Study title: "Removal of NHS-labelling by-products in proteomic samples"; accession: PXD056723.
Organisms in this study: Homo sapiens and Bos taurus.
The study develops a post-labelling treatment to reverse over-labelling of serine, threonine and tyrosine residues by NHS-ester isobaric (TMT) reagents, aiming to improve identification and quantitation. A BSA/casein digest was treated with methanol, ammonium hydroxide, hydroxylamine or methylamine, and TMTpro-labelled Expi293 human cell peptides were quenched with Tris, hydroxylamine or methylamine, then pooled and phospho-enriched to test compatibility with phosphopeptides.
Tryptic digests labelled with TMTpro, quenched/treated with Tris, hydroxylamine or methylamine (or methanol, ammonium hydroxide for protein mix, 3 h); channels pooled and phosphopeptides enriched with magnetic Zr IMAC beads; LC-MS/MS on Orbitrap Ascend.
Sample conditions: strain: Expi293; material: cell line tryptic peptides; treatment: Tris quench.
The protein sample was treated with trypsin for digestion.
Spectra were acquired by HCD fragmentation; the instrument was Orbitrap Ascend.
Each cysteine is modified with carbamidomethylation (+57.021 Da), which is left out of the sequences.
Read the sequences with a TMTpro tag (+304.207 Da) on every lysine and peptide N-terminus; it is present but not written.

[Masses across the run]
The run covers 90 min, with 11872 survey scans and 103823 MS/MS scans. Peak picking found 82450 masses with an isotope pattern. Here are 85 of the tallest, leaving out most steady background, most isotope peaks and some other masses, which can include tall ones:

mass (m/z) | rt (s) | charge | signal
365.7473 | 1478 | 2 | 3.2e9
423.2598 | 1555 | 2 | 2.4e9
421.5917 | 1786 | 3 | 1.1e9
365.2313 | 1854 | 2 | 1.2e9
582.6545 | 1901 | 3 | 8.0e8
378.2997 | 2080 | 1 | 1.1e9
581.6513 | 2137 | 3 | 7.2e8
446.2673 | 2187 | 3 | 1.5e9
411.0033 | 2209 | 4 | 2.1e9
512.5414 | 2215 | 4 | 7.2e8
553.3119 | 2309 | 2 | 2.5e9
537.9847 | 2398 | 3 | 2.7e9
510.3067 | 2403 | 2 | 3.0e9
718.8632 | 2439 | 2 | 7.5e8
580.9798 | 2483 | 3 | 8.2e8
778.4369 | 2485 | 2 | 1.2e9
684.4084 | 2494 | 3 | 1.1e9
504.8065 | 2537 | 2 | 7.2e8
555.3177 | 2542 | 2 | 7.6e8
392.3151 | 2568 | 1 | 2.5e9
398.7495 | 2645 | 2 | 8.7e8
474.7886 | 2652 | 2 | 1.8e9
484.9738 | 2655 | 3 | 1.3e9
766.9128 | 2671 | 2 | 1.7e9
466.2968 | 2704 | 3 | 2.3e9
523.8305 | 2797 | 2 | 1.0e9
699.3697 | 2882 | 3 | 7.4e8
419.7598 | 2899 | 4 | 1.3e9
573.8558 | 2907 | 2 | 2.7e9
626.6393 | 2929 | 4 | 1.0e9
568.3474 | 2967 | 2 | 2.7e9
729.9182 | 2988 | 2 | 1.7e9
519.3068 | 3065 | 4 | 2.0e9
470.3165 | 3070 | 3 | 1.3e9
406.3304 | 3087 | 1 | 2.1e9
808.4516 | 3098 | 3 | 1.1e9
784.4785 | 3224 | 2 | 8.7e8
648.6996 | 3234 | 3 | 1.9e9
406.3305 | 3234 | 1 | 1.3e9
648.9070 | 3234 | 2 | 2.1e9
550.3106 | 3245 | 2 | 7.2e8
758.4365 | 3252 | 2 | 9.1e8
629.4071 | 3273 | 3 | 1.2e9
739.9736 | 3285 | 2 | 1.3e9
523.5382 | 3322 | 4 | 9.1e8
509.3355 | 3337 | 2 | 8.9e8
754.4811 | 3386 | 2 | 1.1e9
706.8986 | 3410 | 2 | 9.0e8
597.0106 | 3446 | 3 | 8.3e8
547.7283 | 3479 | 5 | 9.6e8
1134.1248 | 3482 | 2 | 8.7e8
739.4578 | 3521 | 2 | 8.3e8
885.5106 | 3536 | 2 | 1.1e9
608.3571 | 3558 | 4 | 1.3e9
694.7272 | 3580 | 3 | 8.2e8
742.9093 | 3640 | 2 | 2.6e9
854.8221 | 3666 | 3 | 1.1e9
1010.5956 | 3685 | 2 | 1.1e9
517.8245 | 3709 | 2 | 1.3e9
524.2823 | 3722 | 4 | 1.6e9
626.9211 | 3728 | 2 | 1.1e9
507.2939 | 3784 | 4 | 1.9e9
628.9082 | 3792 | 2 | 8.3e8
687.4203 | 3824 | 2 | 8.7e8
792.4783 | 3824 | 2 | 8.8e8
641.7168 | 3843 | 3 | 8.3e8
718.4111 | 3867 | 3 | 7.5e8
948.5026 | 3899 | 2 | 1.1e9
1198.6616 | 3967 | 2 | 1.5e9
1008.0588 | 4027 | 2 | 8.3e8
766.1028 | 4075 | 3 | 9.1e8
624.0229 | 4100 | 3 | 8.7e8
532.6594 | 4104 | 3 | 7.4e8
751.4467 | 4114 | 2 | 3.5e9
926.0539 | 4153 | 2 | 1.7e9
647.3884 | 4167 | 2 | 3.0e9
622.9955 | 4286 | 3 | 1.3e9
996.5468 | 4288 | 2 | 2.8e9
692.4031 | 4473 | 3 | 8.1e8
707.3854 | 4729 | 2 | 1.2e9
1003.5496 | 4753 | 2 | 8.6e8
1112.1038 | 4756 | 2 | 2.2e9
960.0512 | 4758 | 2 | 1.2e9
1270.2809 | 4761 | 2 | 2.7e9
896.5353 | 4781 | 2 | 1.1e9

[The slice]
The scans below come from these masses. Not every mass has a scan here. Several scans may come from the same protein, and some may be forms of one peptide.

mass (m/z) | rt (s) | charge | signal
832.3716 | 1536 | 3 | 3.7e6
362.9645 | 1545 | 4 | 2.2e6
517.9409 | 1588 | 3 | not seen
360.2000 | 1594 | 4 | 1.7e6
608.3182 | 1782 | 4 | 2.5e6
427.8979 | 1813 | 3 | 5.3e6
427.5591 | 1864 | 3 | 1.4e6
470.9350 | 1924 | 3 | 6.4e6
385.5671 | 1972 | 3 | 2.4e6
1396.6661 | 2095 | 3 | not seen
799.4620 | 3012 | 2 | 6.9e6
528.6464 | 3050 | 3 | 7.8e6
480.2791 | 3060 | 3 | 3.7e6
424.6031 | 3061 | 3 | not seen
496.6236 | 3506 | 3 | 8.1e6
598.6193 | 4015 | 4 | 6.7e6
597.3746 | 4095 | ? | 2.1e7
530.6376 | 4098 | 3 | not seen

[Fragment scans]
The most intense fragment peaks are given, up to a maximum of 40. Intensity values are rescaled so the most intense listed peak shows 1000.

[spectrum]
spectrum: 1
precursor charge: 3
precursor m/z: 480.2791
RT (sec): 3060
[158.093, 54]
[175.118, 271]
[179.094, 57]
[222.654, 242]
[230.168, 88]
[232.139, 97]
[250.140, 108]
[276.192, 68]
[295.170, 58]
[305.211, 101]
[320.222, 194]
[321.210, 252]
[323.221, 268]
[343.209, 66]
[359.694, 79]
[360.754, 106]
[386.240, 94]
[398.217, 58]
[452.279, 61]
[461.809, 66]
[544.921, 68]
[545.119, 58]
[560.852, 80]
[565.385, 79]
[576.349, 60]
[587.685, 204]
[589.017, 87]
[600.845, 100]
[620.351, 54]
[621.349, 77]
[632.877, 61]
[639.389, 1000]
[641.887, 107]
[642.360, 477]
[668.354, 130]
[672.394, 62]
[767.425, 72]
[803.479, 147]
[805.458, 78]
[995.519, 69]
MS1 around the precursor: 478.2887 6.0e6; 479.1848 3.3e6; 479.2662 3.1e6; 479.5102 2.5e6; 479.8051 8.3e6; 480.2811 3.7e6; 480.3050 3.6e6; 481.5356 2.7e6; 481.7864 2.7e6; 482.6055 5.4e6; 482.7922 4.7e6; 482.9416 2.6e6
Fragment matches: {"y(1)-NH3": 158.093, "y(1)": 175.118, "y(3)++": 222.654, "whole tag": 305.211, "y(6)++": 386.240, "b(8)++": 632.877, "b(3)": 668.354, "b(4)": 767.425, "b(6)": 995.519}
Rank 1: YAEVLDLRR (near certain)

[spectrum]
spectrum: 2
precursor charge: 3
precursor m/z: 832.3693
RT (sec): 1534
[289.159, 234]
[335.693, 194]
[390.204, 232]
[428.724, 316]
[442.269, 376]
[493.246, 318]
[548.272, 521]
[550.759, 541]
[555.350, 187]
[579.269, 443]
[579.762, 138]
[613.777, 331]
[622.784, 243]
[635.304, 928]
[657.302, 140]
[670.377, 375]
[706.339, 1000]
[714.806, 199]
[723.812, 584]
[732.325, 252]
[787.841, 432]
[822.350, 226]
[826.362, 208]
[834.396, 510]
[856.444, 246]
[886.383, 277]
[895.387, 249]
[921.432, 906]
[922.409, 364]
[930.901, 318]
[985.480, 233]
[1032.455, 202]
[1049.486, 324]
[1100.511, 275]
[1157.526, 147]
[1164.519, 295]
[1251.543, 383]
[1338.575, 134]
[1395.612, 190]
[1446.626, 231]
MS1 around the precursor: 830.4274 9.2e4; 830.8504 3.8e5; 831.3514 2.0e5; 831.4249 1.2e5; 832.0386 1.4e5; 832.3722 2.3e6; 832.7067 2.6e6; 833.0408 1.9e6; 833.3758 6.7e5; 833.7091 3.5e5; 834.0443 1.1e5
Fragment matches: {"y(3)": 289.159, "b(3)++": 335.693, "y(4)": 390.204, "b(5)++": 428.724, "b(1)": 442.269, "b(6)++": 493.246, "y(6)": 548.272, "b(7)++": 550.759, "b(2)": 555.350, "b(8)++": 579.269, "b(9)-H2O++": 613.777, "b(9)++": 622.784, "y(7)": 635.304, "b(10)-H2O++": 657.302, "b(3)": 670.377, "y(8)": 706.339, "b(11)-H2O++": 714.806, "b(11)++": 723.812, "b(12)++": 787.841, "b(13)-H2O++": 822.350, "precursor-H2O+++": 826.362, "y(9)": 834.396, "b(5)": 856.444, "b(14)-H2O++": 886.383, "b(14)++": 895.387, "y(10)": 921.432, "b(15)++": 930.901, "b(6)": 985.480, "y(11)-NH3": 1032.455, "y(11)": 1049.486, "b(7)": 1100.511, "b(8)": 1157.526, "y(12)": 1164.519, "y(13)": 1251.543, "y(14)": 1338.575, "y(15)": 1395.612, "b(11)": 1446.626}
Rank 1: HLDGEEDGSSDQSQASGTTGGR (near certain)

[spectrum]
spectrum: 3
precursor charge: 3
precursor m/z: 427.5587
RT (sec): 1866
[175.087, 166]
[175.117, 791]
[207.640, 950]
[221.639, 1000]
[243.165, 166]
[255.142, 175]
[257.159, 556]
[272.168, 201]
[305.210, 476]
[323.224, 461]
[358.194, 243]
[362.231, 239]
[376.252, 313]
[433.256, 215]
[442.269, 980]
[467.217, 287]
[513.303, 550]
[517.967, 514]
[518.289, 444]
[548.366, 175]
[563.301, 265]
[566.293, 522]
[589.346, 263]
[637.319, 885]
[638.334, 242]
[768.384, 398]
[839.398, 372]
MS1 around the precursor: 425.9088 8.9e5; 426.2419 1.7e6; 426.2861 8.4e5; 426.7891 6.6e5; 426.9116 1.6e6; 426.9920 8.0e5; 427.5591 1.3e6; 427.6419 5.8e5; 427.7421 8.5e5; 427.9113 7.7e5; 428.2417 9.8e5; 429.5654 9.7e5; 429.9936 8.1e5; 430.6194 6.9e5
Fragment matches: {"y(1)": 175.117, "b(1)++": 221.639, "b(2)++": 257.159, "whole tag": 305.210, "b(4)++": 358.194, "b(1)": 442.269, "y(3)": 467.217, "b(2)": 513.303, "y(4)": 566.293, "y(5)": 637.319, "y(6)": 768.384, "y(7)": 839.398}
Rank 1: HAMAVYER (near certain)

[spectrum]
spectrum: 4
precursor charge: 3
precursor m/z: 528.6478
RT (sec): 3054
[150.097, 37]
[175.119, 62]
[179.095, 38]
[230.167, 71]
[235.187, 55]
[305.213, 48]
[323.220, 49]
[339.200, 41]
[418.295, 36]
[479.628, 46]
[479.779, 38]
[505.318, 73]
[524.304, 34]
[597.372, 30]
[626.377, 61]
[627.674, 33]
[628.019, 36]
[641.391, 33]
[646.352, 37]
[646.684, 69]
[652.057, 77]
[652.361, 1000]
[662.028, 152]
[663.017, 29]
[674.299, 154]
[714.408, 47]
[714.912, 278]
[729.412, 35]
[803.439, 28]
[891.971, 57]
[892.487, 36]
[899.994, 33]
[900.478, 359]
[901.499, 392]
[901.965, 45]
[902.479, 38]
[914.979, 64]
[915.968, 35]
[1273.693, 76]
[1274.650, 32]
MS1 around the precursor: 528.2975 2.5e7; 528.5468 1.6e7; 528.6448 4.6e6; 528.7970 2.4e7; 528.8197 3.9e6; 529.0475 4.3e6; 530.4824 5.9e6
Fragment matches: none
Rank 1: unknown

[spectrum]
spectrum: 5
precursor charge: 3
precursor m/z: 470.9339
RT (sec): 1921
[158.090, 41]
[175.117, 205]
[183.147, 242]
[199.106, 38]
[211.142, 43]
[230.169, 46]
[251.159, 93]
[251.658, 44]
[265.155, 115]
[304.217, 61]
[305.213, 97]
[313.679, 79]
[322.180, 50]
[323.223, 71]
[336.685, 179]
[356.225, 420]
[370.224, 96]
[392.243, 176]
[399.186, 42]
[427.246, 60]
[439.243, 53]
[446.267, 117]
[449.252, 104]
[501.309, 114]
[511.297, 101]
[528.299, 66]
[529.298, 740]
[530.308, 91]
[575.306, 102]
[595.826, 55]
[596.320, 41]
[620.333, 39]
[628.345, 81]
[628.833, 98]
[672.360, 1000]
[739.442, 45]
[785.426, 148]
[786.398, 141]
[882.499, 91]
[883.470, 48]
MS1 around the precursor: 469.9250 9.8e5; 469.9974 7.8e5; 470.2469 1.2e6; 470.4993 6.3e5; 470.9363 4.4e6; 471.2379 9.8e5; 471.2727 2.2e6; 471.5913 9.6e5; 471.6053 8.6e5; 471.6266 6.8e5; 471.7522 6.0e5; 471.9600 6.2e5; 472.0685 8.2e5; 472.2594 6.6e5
Fragment matches: {"y(1)-NH3": 158.090, "y(1)": 175.117, "int(PL-CO)": 183.147, "int(PL)": 211.142, "b(2)++": 265.155, "whole tag": 305.213, "b(3)++": 313.679, "y(6)++": 336.685, "b(4)++": 370.224, "b(1)": 392.243, "int(PETA)": 399.186, "y(4)": 446.267, "a(2)": 501.309, "b(2)-H2O": 511.297, "b(2)": 529.298, "y(5)": 575.306, "y(6)": 672.360, "b(4)": 739.442, "y(8)": 882.499}
Rank 1: SHPLPETAVR (near certain)

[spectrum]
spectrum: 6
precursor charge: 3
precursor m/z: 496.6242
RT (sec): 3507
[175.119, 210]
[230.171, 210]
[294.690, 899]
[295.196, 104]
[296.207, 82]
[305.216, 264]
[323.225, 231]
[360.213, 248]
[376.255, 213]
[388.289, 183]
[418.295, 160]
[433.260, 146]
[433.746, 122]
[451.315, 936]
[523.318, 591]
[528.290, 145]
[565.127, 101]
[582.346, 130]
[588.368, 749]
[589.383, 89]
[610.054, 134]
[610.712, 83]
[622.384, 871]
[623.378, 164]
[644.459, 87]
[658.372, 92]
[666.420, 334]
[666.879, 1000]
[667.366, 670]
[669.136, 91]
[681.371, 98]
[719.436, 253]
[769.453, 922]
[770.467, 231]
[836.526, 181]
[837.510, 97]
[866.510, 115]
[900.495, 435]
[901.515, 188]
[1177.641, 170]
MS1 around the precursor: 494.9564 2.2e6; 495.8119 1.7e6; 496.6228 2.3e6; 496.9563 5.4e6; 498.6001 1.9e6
Fragment matches: {"y(2)++": 294.690, "whole tag": 305.216, "y(3)++": 360.213, "b(1)": 376.255, "y(4)++": 433.746, "y(1)": 451.315, "b(2)": 523.318, "y(2)": 588.368, "b(3)": 622.384, "b(4)": 769.453, "b(5)": 900.495}
Rank 1: AFVFMHK (near certain)

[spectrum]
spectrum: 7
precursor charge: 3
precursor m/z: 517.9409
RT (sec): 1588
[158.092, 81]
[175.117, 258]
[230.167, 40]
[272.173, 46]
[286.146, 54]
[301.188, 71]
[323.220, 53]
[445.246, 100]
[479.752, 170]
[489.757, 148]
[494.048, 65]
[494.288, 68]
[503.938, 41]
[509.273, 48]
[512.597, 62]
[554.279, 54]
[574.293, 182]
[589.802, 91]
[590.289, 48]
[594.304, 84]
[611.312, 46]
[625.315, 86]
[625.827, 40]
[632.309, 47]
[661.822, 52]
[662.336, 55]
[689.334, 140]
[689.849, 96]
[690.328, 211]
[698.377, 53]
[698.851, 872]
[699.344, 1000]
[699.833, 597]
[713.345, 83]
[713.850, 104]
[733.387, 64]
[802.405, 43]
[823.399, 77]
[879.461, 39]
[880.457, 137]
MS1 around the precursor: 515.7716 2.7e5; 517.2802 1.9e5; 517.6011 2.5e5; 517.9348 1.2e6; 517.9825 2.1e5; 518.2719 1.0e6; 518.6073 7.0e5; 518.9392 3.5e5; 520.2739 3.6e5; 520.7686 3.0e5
Fragment matches: {"y(1)-NH3": 158.092, "y(1)": 175.117, "y(2)-NH3": 286.146, "y(4)": 445.246, "y(8)++": 479.752, "b(6)++": 489.757, "b(7)++": 554.279, "y(5)": 574.293, "b(8)++": 589.802, "b(3)": 594.304, "b(9)++": 625.315, "b(10)++": 689.334, "b(4)-NH3": 733.387, "y(7)": 802.405}
Rank 1: SSDRLDEAAQR (very likely)

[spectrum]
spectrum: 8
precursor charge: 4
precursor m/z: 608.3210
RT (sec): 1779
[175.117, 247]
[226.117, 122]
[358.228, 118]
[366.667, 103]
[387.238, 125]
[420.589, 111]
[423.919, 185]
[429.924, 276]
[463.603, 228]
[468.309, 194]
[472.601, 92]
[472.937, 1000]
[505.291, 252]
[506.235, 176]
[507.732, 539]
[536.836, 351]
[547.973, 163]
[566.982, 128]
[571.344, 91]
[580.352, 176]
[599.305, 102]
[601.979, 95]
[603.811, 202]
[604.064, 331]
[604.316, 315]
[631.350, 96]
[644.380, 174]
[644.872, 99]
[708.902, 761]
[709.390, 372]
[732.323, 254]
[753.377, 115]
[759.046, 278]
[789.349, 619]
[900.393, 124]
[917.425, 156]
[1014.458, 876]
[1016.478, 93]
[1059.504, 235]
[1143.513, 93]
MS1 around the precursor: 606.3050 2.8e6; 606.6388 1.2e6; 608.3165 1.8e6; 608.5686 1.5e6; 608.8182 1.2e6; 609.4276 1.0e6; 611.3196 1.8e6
Fragment matches: {"y(1)": 175.117, "int(PQ)": 226.117, "b(4)+++": 358.228, "y(6)++": 366.667, "b(5)+++": 387.238, "b(6)+++": 429.924, "b(3)++": 468.309, "b(7)+++": 472.937, "b(8)+++": 505.291, "y(4)": 506.235, "y(9)++": 507.732, "b(4)++": 536.836, "b(9)+++": 547.973, "b(10)+++": 566.982, "b(5)-H2O++": 571.344, "b(5)++": 580.352, "precursor-H2O++++": 603.811, "precursor-NH3++++": 604.064, "precursor-NH3++++ isotope": 604.316, "b(6)++": 644.380, "b(7)++": 708.902, "y(6)": 732.323, "y(7)": 789.349, "y(9)": 1014.458}
Rank 1: KPTHSQEPQGPEAMER (near certain)

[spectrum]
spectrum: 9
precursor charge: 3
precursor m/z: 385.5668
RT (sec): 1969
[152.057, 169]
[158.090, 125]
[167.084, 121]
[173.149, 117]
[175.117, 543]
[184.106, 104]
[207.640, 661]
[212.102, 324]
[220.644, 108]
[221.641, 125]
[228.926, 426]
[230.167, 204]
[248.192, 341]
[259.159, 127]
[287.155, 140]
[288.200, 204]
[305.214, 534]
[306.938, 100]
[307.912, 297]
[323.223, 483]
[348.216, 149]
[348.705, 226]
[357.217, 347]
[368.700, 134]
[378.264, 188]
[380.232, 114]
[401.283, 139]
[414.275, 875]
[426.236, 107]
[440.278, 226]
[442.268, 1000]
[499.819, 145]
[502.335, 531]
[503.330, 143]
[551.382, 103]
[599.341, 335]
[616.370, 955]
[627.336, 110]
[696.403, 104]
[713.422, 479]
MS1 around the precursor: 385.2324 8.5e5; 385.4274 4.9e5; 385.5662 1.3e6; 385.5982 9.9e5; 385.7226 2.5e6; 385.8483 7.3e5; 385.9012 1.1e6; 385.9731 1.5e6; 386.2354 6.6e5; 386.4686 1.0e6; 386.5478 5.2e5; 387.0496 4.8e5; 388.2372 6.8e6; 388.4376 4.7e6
Fragment matches: {"y(1)-NH3": 158.090, "y(1)": 175.117, "int(PN-CO)": 184.106, "int(PN)": 212.102, "b(1)++": 221.641, "y(2)": 288.200, "y(6)-H2O++": 348.216, "y(6)-NH3++": 348.705, "y(6)++": 357.217, "b(4)-H2O++": 368.700, "y(3)": 401.283, "a(1)": 414.275, "b(1)": 442.268, "y(4)": 502.335, "y(5)-NH3": 599.341, "y(5)": 616.370, "y(6)-NH3": 696.403, "y(6)": 713.422}
Rank 1: HPNTLLR (near certain)

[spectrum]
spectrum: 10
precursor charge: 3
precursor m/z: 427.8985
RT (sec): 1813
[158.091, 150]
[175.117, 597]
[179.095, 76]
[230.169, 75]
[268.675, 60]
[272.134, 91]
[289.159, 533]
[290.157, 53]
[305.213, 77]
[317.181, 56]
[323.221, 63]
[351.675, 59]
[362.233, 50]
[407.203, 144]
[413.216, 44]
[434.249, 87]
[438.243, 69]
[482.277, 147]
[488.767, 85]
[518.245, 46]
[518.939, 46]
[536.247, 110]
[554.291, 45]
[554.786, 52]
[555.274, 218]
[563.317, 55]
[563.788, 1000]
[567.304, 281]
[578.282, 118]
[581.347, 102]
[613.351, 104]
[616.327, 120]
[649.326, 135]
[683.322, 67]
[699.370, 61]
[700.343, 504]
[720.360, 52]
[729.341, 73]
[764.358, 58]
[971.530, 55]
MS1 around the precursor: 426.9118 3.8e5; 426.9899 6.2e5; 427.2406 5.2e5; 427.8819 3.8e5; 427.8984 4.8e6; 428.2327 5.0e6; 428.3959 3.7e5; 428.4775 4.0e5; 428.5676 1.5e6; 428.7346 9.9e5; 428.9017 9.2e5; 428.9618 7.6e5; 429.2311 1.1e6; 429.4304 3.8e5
Fragment matches: {"y(1)-NH3": 158.091, "y(1)": 175.117, "whole tag": 305.213, "b(3)++": 317.181, "b(1)": 362.233, "y(3)": 407.203, "b(5)++": 438.243, "b(6)++": 488.767, "y(4)-H2O": 518.245, "y(4)": 536.247, "b(7)++": 554.291, "b(3)-NH3": 616.327, "y(5)": 649.326, "y(6)": 764.358}
Rank 1: GRDLETMR (near certain)

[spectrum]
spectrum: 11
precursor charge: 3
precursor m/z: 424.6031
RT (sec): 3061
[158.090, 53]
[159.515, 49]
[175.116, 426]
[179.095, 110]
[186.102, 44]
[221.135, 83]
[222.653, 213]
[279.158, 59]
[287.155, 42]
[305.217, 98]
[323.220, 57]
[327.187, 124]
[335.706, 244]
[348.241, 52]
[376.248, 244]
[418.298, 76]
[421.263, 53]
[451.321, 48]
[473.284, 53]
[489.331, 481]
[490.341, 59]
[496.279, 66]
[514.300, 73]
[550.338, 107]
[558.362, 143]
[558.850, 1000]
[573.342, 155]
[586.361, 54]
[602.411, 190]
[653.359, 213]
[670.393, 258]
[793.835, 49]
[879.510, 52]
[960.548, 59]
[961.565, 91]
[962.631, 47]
Fragment matches: {"y(1)-NH3": 158.090, "y(1)": 175.116, "y(3)++": 222.653, "y(5)-NH3++": 327.187, "y(5)++": 335.706, "b(1)": 376.248, "b(2)": 489.331, "int(PELR)": 496.279, "y(4)": 573.342, "b(3)": 602.411, "y(5)-NH3": 653.359, "y(5)": 670.393}
Rank 1: ALLPELRR (near certain)

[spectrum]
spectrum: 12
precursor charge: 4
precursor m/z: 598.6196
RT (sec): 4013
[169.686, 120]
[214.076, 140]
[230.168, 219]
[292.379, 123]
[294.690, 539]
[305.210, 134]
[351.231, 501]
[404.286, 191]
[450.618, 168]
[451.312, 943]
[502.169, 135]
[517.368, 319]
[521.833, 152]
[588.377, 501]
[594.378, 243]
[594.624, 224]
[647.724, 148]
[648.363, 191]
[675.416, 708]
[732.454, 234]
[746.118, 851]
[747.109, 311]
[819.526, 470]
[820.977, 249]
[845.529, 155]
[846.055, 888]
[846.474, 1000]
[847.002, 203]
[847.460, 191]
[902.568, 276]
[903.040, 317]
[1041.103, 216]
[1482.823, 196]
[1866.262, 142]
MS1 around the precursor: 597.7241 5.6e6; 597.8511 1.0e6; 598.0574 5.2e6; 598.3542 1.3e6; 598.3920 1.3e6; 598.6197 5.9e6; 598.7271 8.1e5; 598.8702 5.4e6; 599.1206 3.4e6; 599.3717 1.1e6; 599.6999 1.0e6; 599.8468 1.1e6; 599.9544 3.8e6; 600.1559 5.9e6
Fragment matches: {"y(2)++": 294.690, "y(3)++": 351.231, "b(1)": 404.286, "y(1)": 451.312, "b(2)": 517.368, "y(6)++": 521.833, "y(2)": 588.377, "precursor-NH3++++": 594.378, "precursor-NH3++++ isotope": 594.624, "b(12)+++": 647.724, "b(7)++": 675.416, "b(11)++": 902.568}
Rank 1: VLVADKDLLDLHK (near certain)

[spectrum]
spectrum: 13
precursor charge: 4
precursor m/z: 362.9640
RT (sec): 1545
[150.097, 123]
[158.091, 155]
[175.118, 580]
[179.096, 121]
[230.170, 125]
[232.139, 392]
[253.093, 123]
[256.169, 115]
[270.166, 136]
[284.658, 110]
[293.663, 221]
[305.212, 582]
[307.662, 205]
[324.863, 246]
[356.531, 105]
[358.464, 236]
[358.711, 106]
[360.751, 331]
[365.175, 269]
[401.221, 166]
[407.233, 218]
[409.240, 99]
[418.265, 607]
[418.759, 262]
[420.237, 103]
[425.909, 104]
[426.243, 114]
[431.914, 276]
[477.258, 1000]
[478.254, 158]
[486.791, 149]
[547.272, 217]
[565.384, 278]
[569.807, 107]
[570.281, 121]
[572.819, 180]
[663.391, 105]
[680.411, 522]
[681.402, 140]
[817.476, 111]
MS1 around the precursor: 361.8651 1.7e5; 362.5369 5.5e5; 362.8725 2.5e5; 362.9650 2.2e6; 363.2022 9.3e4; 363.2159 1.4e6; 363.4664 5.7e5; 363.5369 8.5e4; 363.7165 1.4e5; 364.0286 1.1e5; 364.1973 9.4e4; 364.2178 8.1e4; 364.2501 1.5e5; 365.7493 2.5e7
Fragment matches: {"whole tag": 305.212, "b(3)++": 307.662, "y(5)+++": 324.863, "precursor-H2O++++": 358.464, "y(4)++": 418.265, "b(1)": 420.237, "b(2)": 477.258, "y(5)++": 486.791}
Rank 1: DGHVERK (likely)

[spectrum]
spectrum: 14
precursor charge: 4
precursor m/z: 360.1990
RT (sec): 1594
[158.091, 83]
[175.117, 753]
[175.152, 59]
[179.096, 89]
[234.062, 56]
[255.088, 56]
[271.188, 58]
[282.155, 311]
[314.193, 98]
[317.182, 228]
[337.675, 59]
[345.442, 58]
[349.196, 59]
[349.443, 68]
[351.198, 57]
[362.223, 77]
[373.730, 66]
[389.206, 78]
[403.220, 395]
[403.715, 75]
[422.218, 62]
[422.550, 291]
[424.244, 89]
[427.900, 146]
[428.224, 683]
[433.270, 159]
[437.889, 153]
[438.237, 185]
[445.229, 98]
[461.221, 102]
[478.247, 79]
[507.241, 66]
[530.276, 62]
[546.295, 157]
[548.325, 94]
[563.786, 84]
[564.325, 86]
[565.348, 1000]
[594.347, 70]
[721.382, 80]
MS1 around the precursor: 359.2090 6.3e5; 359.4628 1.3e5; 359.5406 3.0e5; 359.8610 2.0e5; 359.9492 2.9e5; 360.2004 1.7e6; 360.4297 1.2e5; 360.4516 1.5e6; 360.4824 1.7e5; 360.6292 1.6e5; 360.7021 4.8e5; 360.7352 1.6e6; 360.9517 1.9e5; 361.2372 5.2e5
Fragment matches: {"y(1)-NH3": 158.091, "y(1)": 175.117, "y(4)++": 282.155, "y(2)-NH3": 314.193, "b(3)++": 317.182, "y(6)++": 403.220, "y(3)-NH3": 445.229}
Rank 1: GRDLETMRR (near certain)

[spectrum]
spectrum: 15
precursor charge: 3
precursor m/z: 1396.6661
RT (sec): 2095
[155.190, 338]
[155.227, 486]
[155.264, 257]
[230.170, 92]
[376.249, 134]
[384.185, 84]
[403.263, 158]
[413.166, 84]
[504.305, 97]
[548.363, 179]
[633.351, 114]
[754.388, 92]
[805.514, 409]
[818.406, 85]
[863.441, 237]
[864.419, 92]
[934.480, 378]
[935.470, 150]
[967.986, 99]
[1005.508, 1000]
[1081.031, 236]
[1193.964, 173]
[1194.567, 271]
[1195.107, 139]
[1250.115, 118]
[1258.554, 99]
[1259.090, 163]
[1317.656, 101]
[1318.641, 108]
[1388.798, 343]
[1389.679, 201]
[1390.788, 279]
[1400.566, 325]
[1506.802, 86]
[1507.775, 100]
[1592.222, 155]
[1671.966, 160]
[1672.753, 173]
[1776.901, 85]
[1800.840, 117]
Fragment matches: {"b(1)": 376.249, "int(APSQ)": 384.185, "y(4)++": 403.263, "int(PADE)": 413.166, "b(2)": 504.305, "y(2)": 548.363, "b(3)": 633.351, "y(4)": 805.514, "b(5)": 863.441, "b(6)": 934.480, "y(15)++": 967.986, "b(7)": 1005.508, "y(17)++": 1081.031, "y(20)-NH3++": 1250.115, "b(10)": 1317.656, "y(10)": 1506.802, "y(13)": 1776.901, "b(15)": 1800.840}
Rank 1: AQETEAAPSQAPADEPEPESAAAQSQENQDTRPK at M+1 (toss-up); alternatively AQETEAAPSQAPADEPEPESAAAQSQENQ[+0.9840]DTRPK (long shot); alternatively AQETEAAPSQAPADEPEPESAAAQSQ[+0.9840]ENQDTRPK (long shot)

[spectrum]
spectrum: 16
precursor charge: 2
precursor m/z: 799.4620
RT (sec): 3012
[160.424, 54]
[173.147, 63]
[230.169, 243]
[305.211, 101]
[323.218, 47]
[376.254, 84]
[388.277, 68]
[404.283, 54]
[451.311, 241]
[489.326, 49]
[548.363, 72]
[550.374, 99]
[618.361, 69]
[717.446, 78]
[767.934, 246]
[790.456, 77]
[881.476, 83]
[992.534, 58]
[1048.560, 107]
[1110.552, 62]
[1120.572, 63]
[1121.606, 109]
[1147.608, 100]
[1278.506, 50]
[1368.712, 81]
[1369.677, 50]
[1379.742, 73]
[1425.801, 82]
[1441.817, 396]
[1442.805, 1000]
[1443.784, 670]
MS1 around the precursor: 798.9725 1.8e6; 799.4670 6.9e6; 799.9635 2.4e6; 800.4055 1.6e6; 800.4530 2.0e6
Fragment matches: {"whole tag": 305.211, "b(1)": 376.254, "y(1)": 451.311, "b(2)": 489.326, "y(2)": 550.374, "b(4)": 717.446, "precursor-H2O++": 790.456, "y(5)": 881.476, "b(7)": 1048.560, "b(8)": 1147.608}
Rank 1: ALEVSEDVK (near certain)

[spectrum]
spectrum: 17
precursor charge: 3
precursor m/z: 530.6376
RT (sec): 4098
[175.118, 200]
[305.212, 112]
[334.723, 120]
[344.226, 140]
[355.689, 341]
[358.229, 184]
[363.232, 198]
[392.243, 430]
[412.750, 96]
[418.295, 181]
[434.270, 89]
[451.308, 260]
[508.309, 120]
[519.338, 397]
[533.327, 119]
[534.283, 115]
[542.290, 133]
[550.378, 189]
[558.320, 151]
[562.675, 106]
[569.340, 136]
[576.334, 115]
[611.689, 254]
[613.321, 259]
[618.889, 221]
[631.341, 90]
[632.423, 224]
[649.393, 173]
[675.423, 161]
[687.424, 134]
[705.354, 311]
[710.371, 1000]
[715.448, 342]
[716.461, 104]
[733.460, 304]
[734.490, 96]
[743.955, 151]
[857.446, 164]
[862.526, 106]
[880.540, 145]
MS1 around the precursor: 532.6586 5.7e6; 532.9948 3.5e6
Fragment matches: {"y(1)": 175.118, "whole tag": 305.212, "y(6)++": 355.689, "b(1)": 418.295, "b(2)": 519.338, "y(4)": 542.290, "y(5)": 613.321, "b(3)": 632.423, "y(6)": 710.371, "y(7)": 857.446, "b(5)-H2O": 862.526, "b(5)": 880.540}
Rank 1: LTITFPAMVHR (near certain)

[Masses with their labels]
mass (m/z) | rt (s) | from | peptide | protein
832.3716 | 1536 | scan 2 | HLDGEEDGSSDQSQASGTTGGR | MAGED2
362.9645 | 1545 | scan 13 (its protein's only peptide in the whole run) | DGHVERK (uncertain) | NUDT9, if the peptide is right (rests on one peptide)
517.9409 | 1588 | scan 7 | SSDRLDEAAQR | XAB2
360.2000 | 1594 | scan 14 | GRDLETMRR | KPNA4
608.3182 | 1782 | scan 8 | KPTHSQEPQGPEAMER | POLR1A
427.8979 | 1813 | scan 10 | GRDLETMR | KPNA4
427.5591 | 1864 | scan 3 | HAMAVYER | XAB2
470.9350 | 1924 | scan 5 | SHPLPETAVR | XAB2
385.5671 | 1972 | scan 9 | HPNTLLR | POLR1A
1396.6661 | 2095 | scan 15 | AQETEAAPSQAPADEPEPESAAAQSQENQDTRPK at M+1 (uncertain) | MAGED2, if the peptide is right
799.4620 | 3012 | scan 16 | ALEVSEDVK | MAGED2
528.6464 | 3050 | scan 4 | unknown | -
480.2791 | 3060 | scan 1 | YAEVLDLRR | POLR1A
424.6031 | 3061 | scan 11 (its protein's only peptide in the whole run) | ALLPELRR | DNAJC10 (rests on one peptide)
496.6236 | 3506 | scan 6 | AFVFMHK | XAB2
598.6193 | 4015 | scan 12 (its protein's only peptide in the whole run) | VLVADKDLLDLHK | FIBP (rests on one peptide)
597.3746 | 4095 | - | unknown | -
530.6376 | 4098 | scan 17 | LTITFPAMVHR | POLR1A

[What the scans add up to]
- Scans 1, 8, 9 and 17: 4 peptides of DNA-directed RNA polymerase I subunit RPA1 (POLR1A, O95602). These scans cover residues 223-233, 1079-1085, 1485-1500 and 1591-1599 of its 1720 residues.
- Scans 2 and 16: 2 peptides of Melanoma-associated antigen D2 (MAGED2, Q9UNF1). These scans cover residues 48-56 and 182-203 of its 606 residues. Scan 15 may belong here too.
- Scans 3, 5, 6 and 7: 4 peptides of Pre-mRNA-splicing factor SYF1 (XAB2, Q9HCS7). These scans cover residues 102-108, 158-167, 189-199 and 611-618 of its 855 residues.
- Scans 10 and 14: 2 peptides of Importin subunit alpha-3 (KPNA4, O00629). These scans cover residues 19-27 of its 521 residues.